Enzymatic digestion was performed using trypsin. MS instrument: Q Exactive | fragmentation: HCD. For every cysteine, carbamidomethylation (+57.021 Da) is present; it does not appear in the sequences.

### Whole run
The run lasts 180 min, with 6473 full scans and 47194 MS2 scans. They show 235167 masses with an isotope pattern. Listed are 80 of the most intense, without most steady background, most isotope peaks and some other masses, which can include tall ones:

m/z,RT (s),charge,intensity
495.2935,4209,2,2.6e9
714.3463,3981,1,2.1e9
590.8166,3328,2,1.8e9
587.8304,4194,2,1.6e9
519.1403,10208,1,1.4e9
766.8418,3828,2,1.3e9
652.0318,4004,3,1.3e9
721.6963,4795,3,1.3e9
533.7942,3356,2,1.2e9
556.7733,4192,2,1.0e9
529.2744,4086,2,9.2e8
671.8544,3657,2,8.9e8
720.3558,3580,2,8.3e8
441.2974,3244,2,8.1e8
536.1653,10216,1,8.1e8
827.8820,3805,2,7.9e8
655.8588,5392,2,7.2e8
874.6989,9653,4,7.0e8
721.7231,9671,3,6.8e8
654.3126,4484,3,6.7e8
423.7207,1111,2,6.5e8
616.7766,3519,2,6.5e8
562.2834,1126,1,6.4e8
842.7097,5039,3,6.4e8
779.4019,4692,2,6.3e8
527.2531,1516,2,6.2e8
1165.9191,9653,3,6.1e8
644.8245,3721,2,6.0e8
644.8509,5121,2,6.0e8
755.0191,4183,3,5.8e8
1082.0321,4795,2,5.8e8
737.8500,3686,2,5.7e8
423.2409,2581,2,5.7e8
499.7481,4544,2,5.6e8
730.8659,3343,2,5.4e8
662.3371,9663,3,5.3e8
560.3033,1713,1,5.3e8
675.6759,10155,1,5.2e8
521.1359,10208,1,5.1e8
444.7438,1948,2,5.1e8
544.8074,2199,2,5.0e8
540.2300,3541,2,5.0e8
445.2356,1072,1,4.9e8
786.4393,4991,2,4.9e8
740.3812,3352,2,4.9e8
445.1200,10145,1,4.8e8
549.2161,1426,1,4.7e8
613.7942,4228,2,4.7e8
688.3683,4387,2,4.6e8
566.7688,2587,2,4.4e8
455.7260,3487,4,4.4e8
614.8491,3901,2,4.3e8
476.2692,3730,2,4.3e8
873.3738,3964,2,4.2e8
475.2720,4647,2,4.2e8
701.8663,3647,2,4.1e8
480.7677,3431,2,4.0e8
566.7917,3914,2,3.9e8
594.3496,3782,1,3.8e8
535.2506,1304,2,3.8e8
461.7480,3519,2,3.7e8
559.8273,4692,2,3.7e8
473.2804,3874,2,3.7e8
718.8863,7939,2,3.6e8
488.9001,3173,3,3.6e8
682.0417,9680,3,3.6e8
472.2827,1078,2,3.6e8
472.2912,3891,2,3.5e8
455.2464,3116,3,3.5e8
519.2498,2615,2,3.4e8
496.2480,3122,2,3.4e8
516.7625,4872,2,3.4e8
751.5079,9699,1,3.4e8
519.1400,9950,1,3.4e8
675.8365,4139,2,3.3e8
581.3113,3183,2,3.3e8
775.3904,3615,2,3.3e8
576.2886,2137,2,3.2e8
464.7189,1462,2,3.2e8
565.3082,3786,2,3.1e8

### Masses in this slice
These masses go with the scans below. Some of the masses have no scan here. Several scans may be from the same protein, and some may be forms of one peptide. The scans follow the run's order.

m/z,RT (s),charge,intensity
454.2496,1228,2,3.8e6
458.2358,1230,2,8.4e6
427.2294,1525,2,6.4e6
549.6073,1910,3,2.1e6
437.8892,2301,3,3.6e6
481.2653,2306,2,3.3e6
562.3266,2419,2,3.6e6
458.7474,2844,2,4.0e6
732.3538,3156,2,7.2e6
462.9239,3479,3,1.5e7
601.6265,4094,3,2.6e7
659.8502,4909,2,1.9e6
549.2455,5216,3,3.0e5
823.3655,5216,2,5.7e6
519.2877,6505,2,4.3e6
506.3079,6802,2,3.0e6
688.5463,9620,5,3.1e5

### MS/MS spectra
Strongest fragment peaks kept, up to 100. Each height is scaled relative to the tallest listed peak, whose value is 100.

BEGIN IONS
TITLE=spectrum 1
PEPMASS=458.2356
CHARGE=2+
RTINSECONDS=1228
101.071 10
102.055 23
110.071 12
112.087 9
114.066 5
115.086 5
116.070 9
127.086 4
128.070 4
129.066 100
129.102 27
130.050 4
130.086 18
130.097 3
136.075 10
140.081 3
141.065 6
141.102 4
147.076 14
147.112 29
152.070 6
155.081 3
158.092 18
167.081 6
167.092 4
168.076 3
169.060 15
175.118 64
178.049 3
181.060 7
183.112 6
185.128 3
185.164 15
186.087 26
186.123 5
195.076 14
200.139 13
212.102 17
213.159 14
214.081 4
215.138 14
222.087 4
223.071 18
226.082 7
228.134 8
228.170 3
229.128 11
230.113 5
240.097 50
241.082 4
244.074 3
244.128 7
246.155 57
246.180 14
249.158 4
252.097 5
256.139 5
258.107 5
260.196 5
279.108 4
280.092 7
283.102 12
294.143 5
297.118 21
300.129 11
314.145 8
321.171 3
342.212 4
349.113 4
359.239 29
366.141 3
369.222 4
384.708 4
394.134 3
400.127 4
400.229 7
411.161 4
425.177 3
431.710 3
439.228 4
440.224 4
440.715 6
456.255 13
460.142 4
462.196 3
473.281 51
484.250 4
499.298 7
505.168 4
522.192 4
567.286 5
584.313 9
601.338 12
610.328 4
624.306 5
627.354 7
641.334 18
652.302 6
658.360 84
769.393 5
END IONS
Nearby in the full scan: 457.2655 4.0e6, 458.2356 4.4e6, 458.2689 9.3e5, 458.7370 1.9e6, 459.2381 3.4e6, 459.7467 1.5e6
Proposed peptides: {"EQGQNLAR": "98%"}
Fragment ions: y6 at 658.360, y1 at 175.118, y2 at 246.155, y4 at 473.281, b2-18 at 240.097, y3 at 359.239, internal QG at 186.087, a1 at 102.055, b3-18 at 297.118, y1-17 at 158.092, y6-17 at 641.334, y4-17 at 456.255, internal NL-28 at 200.139, y5 at 601.338, y2-17 at 229.128, internal GQN at 300.129, imm Q at 101.071, imm R-17 at 112.087, y5-17 at 584.313, internal QGQ at 314.145, internal NL at 228.134, b6-18 at 652.302, b2 at 258.107, a2 at 230.113, y7-17 at 769.393, b2-17 at 241.082, y3-17 at 342.212, b4-18 at 425.177, internal LA at 185.128, y6-17(2+) at 321.171

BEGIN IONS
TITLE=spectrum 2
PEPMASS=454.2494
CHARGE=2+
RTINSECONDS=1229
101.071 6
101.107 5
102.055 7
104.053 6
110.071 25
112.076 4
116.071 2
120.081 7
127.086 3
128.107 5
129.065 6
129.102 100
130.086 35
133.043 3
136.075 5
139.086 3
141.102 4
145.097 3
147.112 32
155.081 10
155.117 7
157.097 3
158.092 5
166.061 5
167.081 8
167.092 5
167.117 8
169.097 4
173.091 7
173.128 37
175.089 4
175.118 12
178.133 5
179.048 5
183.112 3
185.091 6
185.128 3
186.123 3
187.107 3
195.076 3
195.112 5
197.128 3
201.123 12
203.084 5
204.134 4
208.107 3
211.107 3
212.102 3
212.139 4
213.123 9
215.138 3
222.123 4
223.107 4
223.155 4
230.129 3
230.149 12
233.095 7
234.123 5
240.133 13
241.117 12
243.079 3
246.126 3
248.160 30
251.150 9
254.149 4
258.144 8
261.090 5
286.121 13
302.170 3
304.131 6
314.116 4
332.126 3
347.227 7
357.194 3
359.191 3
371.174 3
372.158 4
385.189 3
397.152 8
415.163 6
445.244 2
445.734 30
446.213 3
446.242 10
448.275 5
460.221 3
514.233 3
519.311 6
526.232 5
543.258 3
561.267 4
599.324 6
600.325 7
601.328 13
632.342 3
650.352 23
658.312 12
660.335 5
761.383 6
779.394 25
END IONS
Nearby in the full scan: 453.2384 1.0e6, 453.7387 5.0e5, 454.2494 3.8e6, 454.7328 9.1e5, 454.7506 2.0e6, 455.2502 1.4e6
Proposed peptides: {"EMAKTISK": "40%"}
Fragment ions: y1-18 at 129.102, y1-17 at 130.086, y1 at 147.112, prec-17(2+) at 445.734, y3 at 347.227, a2 at 233.095, a1 at 102.055, a3 at 304.131, b7 at 761.383, imm M at 104.053, y4 at 448.275, b2 at 261.090, imm K at 101.107, b3-18 at 314.116, b5 at 561.267, b2-18 at 243.079, internal TIS at 302.170, b3 at 332.126, b4 at 460.221, b5-18 at 543.258, prec-18(2+) at 445.244

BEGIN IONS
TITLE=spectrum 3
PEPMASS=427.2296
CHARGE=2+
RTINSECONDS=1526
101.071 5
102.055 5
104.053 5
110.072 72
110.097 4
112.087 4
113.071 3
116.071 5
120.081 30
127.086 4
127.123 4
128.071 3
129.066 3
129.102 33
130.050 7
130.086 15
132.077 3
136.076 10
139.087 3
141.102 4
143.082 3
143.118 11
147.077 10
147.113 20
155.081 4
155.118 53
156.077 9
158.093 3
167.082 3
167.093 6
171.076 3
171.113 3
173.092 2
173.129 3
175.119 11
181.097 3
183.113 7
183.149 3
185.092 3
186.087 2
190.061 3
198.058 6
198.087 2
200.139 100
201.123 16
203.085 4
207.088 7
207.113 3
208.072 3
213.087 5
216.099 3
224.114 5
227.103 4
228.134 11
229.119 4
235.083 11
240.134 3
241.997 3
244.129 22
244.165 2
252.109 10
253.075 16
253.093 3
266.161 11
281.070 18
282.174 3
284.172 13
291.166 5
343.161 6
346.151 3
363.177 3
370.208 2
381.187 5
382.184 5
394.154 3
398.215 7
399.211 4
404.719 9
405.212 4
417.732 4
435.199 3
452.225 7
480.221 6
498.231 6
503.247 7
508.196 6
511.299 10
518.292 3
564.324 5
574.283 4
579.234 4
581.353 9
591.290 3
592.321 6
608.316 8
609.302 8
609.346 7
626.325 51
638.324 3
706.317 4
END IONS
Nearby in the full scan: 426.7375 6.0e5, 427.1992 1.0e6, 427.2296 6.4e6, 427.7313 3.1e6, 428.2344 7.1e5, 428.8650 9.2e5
Proposed peptides: {"GLGDHNLK": "55%"}
Fragment ions: a3 at 200.139, imm H at 110.072, y5 at 626.325, y1-18 at 129.102, y1 at 147.113, y1-17 at 130.086, b3 at 228.134, a2 at 143.118, y4 at 511.299, y5-18 at 608.316, y5-17 at 609.302, a5 at 452.225, b5 at 480.221, b4 at 343.161, b2 at 171.113

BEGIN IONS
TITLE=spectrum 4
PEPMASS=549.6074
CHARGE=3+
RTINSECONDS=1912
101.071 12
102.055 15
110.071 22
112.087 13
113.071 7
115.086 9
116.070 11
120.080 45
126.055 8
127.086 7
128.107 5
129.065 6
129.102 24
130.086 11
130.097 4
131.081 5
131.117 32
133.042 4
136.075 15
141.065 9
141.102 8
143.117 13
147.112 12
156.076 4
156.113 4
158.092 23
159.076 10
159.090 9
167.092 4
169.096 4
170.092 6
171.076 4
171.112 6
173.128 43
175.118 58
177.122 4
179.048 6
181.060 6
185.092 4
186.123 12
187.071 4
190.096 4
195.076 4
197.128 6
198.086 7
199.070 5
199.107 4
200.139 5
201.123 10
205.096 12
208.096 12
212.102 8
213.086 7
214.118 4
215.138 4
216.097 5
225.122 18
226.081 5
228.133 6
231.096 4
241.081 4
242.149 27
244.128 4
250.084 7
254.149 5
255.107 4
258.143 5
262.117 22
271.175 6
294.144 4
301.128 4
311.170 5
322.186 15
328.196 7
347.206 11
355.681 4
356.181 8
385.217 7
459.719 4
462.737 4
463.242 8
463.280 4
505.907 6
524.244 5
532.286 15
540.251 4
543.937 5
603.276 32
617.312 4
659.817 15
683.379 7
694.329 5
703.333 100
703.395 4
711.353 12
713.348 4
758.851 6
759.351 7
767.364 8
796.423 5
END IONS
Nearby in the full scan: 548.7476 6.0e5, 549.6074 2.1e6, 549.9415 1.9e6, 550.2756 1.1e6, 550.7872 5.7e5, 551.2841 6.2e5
Proposed peptides: {"LQSIGTENTEENRR": "85%"}
Fragment ions: y12(2+) at 703.333, y1 at 175.118, y10(2+) at 603.276, b2 at 242.149, y1-17 at 158.092, b2-17 at 225.122, y11(2+) at 659.817, imm E at 102.055, imm R-17 at 112.087, imm Q at 101.071, y13(2+) at 767.364, y13-17(2+) M+1 at 759.351, y13-17(2+) at 758.851, y12-18(2+) at 694.329, b3-18 at 311.170, internal SIG at 258.143, y8(2+) at 524.244, y7(2+) at 459.719

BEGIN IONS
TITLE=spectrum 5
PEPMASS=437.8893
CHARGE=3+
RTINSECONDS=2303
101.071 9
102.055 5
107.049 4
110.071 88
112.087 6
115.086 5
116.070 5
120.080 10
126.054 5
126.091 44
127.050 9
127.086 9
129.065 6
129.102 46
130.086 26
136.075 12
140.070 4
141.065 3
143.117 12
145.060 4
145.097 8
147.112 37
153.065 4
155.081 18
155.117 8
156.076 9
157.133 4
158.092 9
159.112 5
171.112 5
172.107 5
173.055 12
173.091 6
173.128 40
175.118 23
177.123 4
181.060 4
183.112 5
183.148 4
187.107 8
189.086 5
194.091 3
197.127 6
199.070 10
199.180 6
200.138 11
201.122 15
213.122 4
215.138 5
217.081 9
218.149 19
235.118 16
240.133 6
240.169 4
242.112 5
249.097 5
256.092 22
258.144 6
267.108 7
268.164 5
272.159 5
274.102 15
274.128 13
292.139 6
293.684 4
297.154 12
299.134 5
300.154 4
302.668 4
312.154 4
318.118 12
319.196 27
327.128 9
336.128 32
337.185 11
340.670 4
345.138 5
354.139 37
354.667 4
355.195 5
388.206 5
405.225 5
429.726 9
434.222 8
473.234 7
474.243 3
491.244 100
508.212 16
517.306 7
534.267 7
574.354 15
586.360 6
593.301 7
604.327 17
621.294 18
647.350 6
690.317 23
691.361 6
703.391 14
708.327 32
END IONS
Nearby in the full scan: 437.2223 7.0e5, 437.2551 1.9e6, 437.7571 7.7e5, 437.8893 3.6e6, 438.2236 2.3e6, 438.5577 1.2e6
Proposed peptides: no reliable match

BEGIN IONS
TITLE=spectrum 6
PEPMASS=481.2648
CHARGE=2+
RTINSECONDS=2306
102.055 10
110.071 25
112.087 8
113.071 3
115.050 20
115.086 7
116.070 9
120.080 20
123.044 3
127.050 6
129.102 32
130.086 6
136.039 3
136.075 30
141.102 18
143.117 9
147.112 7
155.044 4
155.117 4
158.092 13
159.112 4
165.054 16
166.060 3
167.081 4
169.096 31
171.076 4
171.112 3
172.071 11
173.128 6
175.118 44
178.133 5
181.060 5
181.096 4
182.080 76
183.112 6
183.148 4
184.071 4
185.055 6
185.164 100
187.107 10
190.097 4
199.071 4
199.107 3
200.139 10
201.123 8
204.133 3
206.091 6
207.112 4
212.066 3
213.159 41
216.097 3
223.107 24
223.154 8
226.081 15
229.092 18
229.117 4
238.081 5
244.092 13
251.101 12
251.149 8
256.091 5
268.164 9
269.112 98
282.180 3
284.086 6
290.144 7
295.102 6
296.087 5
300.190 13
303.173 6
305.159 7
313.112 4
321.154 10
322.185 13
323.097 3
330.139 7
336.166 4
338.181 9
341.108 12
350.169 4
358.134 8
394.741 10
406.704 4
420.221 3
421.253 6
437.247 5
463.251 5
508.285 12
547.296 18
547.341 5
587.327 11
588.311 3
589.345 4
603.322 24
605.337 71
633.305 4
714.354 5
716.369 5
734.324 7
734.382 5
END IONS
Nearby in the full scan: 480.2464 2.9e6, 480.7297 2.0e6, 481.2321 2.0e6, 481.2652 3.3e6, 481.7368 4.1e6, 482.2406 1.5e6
Proposed peptides: {"AVPYREAR": "40%"}
Fragment ions: y1 at 175.118, imm Y at 136.075, y1-17 at 158.092, b5 at 587.327, imm E at 102.055, b3 at 268.164, a2 at 143.117, imm R-17 at 112.087, b6 at 716.369, b2 at 171.112

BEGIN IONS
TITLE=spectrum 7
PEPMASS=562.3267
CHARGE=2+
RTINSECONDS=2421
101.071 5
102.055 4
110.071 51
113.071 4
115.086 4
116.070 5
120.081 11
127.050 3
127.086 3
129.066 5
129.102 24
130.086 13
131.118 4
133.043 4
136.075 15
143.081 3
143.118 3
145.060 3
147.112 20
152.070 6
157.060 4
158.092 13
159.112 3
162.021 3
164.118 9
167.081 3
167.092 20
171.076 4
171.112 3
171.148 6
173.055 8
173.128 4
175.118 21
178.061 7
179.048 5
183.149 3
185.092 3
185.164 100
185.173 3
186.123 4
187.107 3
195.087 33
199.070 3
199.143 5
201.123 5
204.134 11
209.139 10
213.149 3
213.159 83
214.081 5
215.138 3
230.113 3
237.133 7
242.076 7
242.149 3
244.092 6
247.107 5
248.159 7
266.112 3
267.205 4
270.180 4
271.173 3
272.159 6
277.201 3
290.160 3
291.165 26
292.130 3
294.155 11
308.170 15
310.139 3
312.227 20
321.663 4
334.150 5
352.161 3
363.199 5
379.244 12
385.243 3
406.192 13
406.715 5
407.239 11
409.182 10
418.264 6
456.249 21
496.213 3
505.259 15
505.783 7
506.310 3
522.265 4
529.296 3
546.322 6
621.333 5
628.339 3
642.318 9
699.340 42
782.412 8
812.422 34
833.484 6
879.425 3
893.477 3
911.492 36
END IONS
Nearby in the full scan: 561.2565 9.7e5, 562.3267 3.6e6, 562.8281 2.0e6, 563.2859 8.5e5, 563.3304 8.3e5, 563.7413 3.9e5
Proposed peptides: {"VLVLHGGVSDK": "50%", "VLVLGHGVSDK": "10%"}
The order of two neighbouring residues is in doubt.
Fragment ions for the leading candidate: a2 at 185.164, b2 at 213.159, imm H at 110.071, y7 at 699.340, y9 at 911.492, y8 at 812.422, internal HG at 195.087, y1-18 at 129.102, y9(2+) at 456.249, y1 at 147.112, b3 at 312.227, internal HG-28 at 167.092, internal LHG at 308.170, y5 at 505.259, y1-17 at 130.086, internal VLHG at 407.239, y8(2+) at 406.715, y9-18 at 893.477, internal VS at 187.107, internal VS-28 at 159.112

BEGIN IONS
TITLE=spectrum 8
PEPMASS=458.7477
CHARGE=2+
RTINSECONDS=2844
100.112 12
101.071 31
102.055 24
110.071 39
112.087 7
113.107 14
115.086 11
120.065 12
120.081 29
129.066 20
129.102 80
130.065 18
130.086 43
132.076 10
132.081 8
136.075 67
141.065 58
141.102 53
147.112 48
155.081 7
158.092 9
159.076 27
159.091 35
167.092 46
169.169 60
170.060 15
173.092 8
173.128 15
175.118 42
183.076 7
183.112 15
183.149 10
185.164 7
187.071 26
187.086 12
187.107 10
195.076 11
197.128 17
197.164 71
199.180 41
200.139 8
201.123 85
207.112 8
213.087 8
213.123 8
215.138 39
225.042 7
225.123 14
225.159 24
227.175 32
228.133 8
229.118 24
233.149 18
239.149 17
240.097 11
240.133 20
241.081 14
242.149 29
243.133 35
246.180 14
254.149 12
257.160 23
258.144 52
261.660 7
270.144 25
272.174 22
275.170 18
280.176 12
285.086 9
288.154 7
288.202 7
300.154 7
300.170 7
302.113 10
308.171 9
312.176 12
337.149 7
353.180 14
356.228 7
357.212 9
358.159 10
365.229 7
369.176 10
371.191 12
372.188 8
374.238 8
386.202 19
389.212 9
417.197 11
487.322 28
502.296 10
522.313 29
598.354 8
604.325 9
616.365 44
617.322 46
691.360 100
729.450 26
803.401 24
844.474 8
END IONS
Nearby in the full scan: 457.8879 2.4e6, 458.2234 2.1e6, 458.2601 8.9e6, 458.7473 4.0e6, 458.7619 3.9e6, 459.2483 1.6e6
Proposed peptides: {"LWDLNQK": "90%"}
Fragment ions: y1-18 at 129.102, y2-17 at 258.144, y1 at 147.112, y5 at 617.322, y1-17 at 130.086, imm W at 159.091, imm Q at 101.071, y6 at 803.401, y2-18 at 257.160, a2 at 272.174, y2 at 275.170, y4 at 502.296, y3 at 389.212, y3-17 at 372.188, b2 at 300.170

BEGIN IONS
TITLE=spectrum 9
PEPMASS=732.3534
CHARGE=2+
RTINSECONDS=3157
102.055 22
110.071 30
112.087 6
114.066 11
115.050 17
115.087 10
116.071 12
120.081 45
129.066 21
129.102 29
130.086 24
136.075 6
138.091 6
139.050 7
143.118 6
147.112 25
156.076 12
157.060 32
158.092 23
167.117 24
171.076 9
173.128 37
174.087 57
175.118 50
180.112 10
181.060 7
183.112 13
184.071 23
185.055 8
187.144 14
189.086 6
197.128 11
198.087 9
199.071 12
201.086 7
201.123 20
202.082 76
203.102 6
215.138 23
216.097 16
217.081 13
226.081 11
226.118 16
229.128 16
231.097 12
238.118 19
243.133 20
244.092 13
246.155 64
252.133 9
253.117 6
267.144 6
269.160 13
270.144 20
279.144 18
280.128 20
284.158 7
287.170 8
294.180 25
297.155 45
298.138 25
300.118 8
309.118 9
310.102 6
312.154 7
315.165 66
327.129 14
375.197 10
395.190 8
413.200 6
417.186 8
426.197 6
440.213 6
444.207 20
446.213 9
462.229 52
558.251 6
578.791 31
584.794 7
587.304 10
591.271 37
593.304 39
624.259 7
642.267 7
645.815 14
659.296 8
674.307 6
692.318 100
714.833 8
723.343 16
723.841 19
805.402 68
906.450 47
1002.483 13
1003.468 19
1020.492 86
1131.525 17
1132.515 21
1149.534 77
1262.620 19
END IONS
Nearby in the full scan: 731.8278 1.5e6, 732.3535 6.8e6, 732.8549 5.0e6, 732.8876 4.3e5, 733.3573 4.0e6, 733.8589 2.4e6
Proposed peptides: {"NSLENTLTESEAR": "99%"}
Fragment ions: y6 at 692.318, y9 at 1020.492, y10 at 1149.534, b2 at 202.082, y7 at 805.402, b3 at 315.165, y2 at 246.155, a2 at 174.087, y4 at 462.229, y1 at 175.118, y8 at 906.450, b3-18 at 297.155, internal SL-28 at 173.128, y5 at 591.271, b3-17 at 298.138, internal TL at 215.138, y1-17 at 158.092, b2-18 at 184.071, imm E at 102.055, y10-17 at 1132.515, b4 at 444.207, internal LE at 243.133, internal SL at 201.123, y9-17 at 1003.468, prec-17(2+) at 723.841, y11 at 1262.620, y10-18 at 1131.525, y2-17 at 229.128, internal NT at 216.097, prec-18(2+) at 723.343, internal TL-28 at 187.144, internal SL-18 at 183.112, internal EN at 244.092, internal ES at 217.081, internal TE at 231.097, internal ES-18 at 199.071, internal TL-18 at 197.128, internal EN-18 at 226.081, y3 at 375.197, internal NT-18 at 198.087, b6 at 659.296, b2-17 at 185.055, a3 at 287.170, b6-17 at 642.267, internal EA at 201.086, internal TE-28 at 203.102, b5 at 558.251, imm R-17 at 112.087, b4-18 at 426.197, internal ES-28 at 189.086, y6-18 at 674.307

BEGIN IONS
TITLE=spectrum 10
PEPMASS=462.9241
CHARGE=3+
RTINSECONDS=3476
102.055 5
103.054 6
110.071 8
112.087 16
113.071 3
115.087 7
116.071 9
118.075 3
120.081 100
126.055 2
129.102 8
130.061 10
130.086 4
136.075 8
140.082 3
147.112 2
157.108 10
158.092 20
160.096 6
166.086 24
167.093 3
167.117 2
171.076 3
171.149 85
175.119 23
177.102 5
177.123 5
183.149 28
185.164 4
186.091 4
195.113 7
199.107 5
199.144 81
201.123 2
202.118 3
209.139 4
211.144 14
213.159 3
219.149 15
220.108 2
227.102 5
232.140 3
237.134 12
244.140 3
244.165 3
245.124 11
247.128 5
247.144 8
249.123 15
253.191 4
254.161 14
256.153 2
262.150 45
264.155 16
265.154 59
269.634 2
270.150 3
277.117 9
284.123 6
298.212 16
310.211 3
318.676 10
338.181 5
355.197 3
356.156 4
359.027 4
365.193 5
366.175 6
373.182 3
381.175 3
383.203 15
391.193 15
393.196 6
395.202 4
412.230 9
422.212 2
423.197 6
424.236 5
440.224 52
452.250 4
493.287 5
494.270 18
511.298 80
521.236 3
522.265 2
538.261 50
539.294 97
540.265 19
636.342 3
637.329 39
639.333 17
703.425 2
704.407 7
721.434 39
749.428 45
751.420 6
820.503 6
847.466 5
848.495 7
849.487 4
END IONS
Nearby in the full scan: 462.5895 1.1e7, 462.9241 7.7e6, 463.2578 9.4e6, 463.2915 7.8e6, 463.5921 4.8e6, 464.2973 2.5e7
Proposed peptides: {"RPEGVPLVFESR at M+1": "90%"}
Fragment ions: imm F at 120.081, b5 at 539.294, a5 at 511.298, b4 at 440.224, y4 at 538.261, b7 at 749.428, y2 at 262.150, a7 at 721.434, y5 at 637.329, internal PL-28 at 183.149, y1 at 175.119, y1-17 at 158.092, imm R-17 at 112.087, b3 at 383.203, internal FE-28 at 249.123, internal VF-28 at 219.149, y3 at 391.193, internal PL at 211.144, b2 at 254.161, b2-17 at 237.134, y2-17 at 245.124, y1-18 at 157.108, b6(2+) at 318.676, internal FE at 277.117, a4 at 412.230, internal VF at 247.144, b8 at 848.495, b4-17 at 423.197, internal PEG at 284.123, a8 at 820.503, b3-17 at 366.175, imm E at 102.055, internal PE at 227.102, b3-18 at 365.193, y7 at 847.466, internal PE-28 at 199.107, y7(2+) at 424.236, internal LV-28 at 185.164, internal VPL at 310.211, y3-18 at 373.182, y2-18 at 244.140, y4-17 at 521.236, b6 at 636.342, internal LV at 213.159, b5(2+) at 270.150, b4-18 at 422.212, b5-17 at 522.265, y4(2+) at 269.634

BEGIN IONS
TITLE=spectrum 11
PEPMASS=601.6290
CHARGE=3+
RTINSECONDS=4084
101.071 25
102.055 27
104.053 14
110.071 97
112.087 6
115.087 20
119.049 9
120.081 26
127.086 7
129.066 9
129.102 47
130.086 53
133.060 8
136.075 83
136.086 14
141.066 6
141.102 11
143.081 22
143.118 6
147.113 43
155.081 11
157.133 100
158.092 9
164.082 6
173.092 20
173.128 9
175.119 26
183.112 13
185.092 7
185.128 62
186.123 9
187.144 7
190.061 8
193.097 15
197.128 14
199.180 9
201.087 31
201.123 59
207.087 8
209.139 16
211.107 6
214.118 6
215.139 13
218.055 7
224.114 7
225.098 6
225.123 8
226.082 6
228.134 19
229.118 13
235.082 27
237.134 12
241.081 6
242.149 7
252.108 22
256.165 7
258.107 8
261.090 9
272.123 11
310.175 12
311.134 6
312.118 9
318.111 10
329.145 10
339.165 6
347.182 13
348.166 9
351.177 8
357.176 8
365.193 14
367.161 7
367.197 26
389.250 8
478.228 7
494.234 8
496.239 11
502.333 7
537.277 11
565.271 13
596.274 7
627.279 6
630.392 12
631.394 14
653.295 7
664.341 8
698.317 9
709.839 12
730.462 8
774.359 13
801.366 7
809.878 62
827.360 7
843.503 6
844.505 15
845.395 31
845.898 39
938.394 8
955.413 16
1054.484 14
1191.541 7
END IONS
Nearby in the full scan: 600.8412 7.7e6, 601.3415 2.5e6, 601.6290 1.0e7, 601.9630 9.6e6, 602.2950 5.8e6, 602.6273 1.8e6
Proposed peptides: {"LAAELNHVQEAMEGYK": "99%"}
Fragment ions: a2 at 157.133, imm H at 110.071, imm Y at 136.075, y14(2+) at 809.878, b2 at 185.128, y1-17 at 130.086, y1-18 at 129.102, y1 at 147.113, y15(2+) M+1 at 845.898, internal AE at 201.087, y15(2+) at 845.395, imm E at 102.055, y3 at 367.197, imm Q at 101.071, internal NH at 252.108, internal AA at 143.081, internal AA-28 at 115.087, internal AE-28 at 173.092, internal LN at 228.134, internal HV-28 at 209.139, y8 at 955.413, imm M at 104.053, y9 at 1054.484, internal LNH at 365.193, y13(2+) at 774.359, internal HV at 237.134, y12(2+) at 709.839, y2 at 310.175, y4 at 496.239, internal AAE at 272.123, internal QEA at 329.145, internal MEG at 318.111, y6 at 698.317, internal ME at 261.090, internal ELNH at 494.234, y8-17 at 938.394, internal NHV at 351.177, internal QE at 258.107, y10(2+) at 596.274, internal NH-28 at 224.114, y7 at 827.360, y10 at 1191.541, y4-18 at 478.228, b3 at 256.165, y11(2+) at 653.295, y14-17(2+) at 801.366, internal QEA-18 at 311.134, y5 at 627.279
Likely interfering peptide: DLQNVQITLR, charge 2, m/z 600.34; its peaks: y1 at 175.119, b2 at 229.118, b3 at 357.176, y3 at 389.250, y4 at 502.333, y5 at 630.392, y7 at 843.503

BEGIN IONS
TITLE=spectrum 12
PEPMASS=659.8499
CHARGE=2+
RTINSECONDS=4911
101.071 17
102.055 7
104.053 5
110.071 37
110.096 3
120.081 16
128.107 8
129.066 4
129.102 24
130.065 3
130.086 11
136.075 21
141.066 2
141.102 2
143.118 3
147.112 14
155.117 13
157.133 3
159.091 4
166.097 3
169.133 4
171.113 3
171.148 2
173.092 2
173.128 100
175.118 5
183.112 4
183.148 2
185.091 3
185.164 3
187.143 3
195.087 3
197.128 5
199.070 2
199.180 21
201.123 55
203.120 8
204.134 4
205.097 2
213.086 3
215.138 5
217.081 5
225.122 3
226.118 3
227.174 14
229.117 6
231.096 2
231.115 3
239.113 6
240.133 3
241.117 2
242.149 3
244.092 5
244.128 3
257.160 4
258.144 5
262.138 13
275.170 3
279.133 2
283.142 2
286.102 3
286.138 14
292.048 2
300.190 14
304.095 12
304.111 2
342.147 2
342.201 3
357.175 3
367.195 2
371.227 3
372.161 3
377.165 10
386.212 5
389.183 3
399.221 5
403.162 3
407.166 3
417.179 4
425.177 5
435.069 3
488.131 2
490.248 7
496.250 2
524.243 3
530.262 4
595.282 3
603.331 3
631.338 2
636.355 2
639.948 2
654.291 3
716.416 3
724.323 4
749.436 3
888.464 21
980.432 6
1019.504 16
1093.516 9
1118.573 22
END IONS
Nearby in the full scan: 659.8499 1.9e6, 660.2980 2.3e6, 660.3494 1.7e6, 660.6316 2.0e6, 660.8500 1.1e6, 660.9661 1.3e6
Proposed peptides: {"TVVMGDLLIDDK": "99%"}
Fragment ions: a2 at 173.128, b2 at 201.123, y1-18 at 129.102, y10 at 1118.573, y8 at 888.464, y9 at 1019.504, internal GDL at 286.138, y1 at 147.112, b3 at 300.190, y2 at 262.138, internal MGD at 304.095, y1-17 at 130.086, y3 at 377.165, y4 at 490.248, imm M at 104.053, internal GDLL at 399.221, b2-18 at 183.112, internal MGDL at 417.179, y5 at 603.331, y6 at 716.416, internal DLL at 342.201, internal VMGD at 403.162, y2-18 at 244.128

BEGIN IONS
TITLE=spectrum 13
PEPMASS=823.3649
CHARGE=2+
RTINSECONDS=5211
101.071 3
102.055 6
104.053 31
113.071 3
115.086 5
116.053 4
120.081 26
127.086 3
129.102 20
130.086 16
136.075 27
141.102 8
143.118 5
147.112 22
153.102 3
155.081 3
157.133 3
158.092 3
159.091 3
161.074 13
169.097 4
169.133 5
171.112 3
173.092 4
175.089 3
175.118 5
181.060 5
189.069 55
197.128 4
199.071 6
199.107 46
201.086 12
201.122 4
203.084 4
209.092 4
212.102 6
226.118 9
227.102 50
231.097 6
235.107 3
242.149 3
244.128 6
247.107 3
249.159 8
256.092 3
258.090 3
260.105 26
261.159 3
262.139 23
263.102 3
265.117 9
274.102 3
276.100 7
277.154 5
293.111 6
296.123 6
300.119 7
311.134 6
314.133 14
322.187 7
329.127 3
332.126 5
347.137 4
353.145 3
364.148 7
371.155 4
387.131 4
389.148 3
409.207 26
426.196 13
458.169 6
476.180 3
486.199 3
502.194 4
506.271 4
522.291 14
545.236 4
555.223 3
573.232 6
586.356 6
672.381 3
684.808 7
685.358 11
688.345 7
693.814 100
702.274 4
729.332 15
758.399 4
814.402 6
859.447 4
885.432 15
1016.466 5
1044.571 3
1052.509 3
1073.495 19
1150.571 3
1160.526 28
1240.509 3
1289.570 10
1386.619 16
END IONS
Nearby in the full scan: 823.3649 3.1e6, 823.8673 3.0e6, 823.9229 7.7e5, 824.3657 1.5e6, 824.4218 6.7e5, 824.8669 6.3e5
Proposed peptides: {"MGAPEAGM[Oxidation]AEYLFDK": "95%", "MGAP[Oxidation]EAGMAEYLFDK": "5%"}
The peaks do not settle the modification site.
Fragment ions for the leading candidate: y12(2+) at 693.814, b2 at 189.069, internal PE at 227.102, internal PE-28 at 199.107, imm M at 104.053, y10 at 1160.526, imm Y at 136.075, b3 at 260.105, y3 at 409.207, imm F at 120.081, y2 at 262.139, y1 at 147.112, y1-18 at 129.102, y12 at 1386.619, y1-17 at 130.086, y13(2+) at 729.332, y7 at 885.432, y4 at 522.291, a2 at 161.074, internal EA at 201.086, y5 at 685.358, y11 at 1289.570, internal GAP at 226.118, internal EY-28 at 265.117, internal YL-28 at 249.159, internal AP-28 at 141.102, y12-18(2+) at 684.808, internal AGM[Oxidation] at 276.100, internal AEY at 364.148, y6 at 814.402, y2-18 at 244.128, imm E at 102.055, internal PEAGM[Oxidation]A at 573.232, internal EY at 293.111, internal YL at 277.154, internal AGM[Oxidation]A at 347.137, internal AP at 169.097, internal PEAGM[Oxidation] at 502.194, internal EA-28 at 173.092, internal PE-18 at 209.092, b5 at 486.199, internal FD at 263.102, internal FD-28 at 235.107, internal LF at 261.159

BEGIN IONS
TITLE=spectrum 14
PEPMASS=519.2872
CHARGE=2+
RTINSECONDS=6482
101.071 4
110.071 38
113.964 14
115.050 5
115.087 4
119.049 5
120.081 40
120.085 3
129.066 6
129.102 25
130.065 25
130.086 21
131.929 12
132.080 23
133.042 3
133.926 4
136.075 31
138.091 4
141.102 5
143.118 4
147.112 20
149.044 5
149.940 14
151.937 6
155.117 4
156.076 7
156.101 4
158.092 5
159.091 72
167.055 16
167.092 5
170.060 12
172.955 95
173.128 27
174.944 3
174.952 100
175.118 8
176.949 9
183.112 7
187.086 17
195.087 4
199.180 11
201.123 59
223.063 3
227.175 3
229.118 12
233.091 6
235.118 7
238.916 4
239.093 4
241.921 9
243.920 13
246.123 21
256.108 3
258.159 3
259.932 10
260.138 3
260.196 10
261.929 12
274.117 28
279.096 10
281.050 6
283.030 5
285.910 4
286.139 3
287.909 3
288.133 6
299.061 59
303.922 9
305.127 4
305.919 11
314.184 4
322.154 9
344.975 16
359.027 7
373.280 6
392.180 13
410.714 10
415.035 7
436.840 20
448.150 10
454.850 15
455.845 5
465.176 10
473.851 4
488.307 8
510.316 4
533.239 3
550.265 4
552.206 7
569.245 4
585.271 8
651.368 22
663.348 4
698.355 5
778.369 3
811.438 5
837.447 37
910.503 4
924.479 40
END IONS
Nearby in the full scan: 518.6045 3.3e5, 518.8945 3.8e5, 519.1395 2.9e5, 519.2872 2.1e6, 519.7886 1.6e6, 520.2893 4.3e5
Proposed peptides: {"ISWYDLIK": "90%"}
Fragment ions: imm W at 159.091, b2 at 201.123, y7 at 924.479, y6 at 837.447, imm Y at 136.075, a2 at 173.128, y1-18 at 129.102, y5 at 651.368, y1-17 at 130.086, y1 at 147.112, internal YDL at 392.180, y6-17(2+) at 410.714, y2 at 260.196, internal WYD at 465.176, y4 at 488.307, b2-18 at 183.112, internal SWYD at 552.206, y3 at 373.280, b4 at 550.265, b6 at 778.369

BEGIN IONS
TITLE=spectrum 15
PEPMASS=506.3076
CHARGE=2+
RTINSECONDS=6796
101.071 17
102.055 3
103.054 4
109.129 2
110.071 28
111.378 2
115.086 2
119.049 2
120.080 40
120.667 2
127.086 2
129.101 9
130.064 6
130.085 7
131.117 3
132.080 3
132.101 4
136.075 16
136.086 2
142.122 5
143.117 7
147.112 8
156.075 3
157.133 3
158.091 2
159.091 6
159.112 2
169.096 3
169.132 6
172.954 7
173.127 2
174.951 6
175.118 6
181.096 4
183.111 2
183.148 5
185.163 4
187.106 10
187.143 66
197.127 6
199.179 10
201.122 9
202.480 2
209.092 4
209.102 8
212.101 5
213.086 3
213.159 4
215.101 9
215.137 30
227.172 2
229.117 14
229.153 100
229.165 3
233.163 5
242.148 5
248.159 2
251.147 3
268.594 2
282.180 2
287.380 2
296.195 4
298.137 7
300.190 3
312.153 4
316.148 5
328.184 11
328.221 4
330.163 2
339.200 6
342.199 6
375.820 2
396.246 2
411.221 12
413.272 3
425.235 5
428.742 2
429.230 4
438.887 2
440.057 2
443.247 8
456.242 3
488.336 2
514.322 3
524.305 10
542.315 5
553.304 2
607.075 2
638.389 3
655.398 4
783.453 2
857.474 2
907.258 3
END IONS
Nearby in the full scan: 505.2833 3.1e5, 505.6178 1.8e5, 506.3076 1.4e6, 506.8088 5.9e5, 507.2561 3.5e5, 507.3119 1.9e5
Proposed peptides: {"TLIDVLQPL": "99%"}
Fragment ions: y2 at 229.153, a2 at 187.143, b2 at 215.137, imm Q at 101.071, internal IDV at 328.184, b5-18 at 524.305, b4 at 443.247, internal LID at 342.199, y3-18 at 339.200, b2-18 at 197.127, b4-18 at 425.235, b5 at 542.315, b3 at 328.221, b6 at 655.398, y1 at 132.101, a5 at 514.322, internal DVLQ at 456.242, b7 at 783.453

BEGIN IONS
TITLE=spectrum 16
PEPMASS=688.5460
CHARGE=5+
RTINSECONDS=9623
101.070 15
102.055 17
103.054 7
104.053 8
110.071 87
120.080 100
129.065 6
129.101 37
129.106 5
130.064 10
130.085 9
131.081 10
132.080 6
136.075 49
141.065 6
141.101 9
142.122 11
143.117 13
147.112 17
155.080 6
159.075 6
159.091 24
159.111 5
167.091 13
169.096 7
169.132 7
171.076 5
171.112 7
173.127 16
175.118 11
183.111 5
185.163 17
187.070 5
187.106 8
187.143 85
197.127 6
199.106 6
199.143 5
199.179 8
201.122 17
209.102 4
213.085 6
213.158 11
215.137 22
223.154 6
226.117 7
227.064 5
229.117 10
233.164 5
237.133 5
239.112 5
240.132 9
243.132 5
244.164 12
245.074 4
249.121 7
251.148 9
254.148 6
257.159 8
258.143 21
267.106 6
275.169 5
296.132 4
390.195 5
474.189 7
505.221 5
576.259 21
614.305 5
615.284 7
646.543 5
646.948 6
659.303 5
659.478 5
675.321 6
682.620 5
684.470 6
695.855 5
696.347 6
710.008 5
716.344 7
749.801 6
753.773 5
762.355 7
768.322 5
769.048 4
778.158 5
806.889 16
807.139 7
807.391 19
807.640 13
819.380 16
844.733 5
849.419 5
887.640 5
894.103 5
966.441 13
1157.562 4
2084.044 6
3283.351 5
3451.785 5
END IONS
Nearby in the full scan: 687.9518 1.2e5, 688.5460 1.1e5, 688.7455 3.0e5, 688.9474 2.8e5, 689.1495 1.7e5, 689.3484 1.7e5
Proposed peptides: {"TIFTGHTAVVEDVSWHLLHESLFGSVADDQK": "90%"}
Fragment ions: imm F at 120.080, imm H at 110.071, a2 at 187.143, y1-18 at 129.101, imm W at 159.091, b2 at 215.137, y5 at 576.259, y2-17 at 258.143, imm E at 102.055, y1 at 147.112, y8 at 819.380, imm Q at 101.070, y9 at 966.441, y1-17 at 130.085, y2-18 at 257.159, y7 at 762.355, b2-18 at 197.127, y6 at 675.321, y2 at 275.169, y4 at 505.221, y3 at 390.195, internal TGH at 296.132

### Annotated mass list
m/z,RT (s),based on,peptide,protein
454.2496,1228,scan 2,EMAKTISK (only a guess),-
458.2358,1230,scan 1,EQGQNLAR,-
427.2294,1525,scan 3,GLGDHNLK (uncertain),-
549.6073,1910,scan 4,LQSIGTENTEENRR,-
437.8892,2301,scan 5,unassigned,-
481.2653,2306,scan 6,AVPYREAR (only a guess),-
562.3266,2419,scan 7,VLVLHGGVSDK (only a guess),-
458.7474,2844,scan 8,LWDLNQK,-
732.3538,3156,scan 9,NSLENTLTESEAR,-
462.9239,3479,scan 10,RPEGVPLVFESR at M+1,Bma-pck-1
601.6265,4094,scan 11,LAAELNHVQEAMEGYK,-
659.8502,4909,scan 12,TVVMGDLLIDDK,-
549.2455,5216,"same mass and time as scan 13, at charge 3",MGAPEAGM[Oxidation]AEYLFDK (site uncertain),-
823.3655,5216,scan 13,MGAPEAGM[Oxidation]AEYLFDK (site uncertain),-
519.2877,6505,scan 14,ISWYDLIK,-
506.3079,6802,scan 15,TLIDVLQPL,-
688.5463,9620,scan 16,TIFTGHTAVVEDVSWHLLHESLFGSVADDQK,-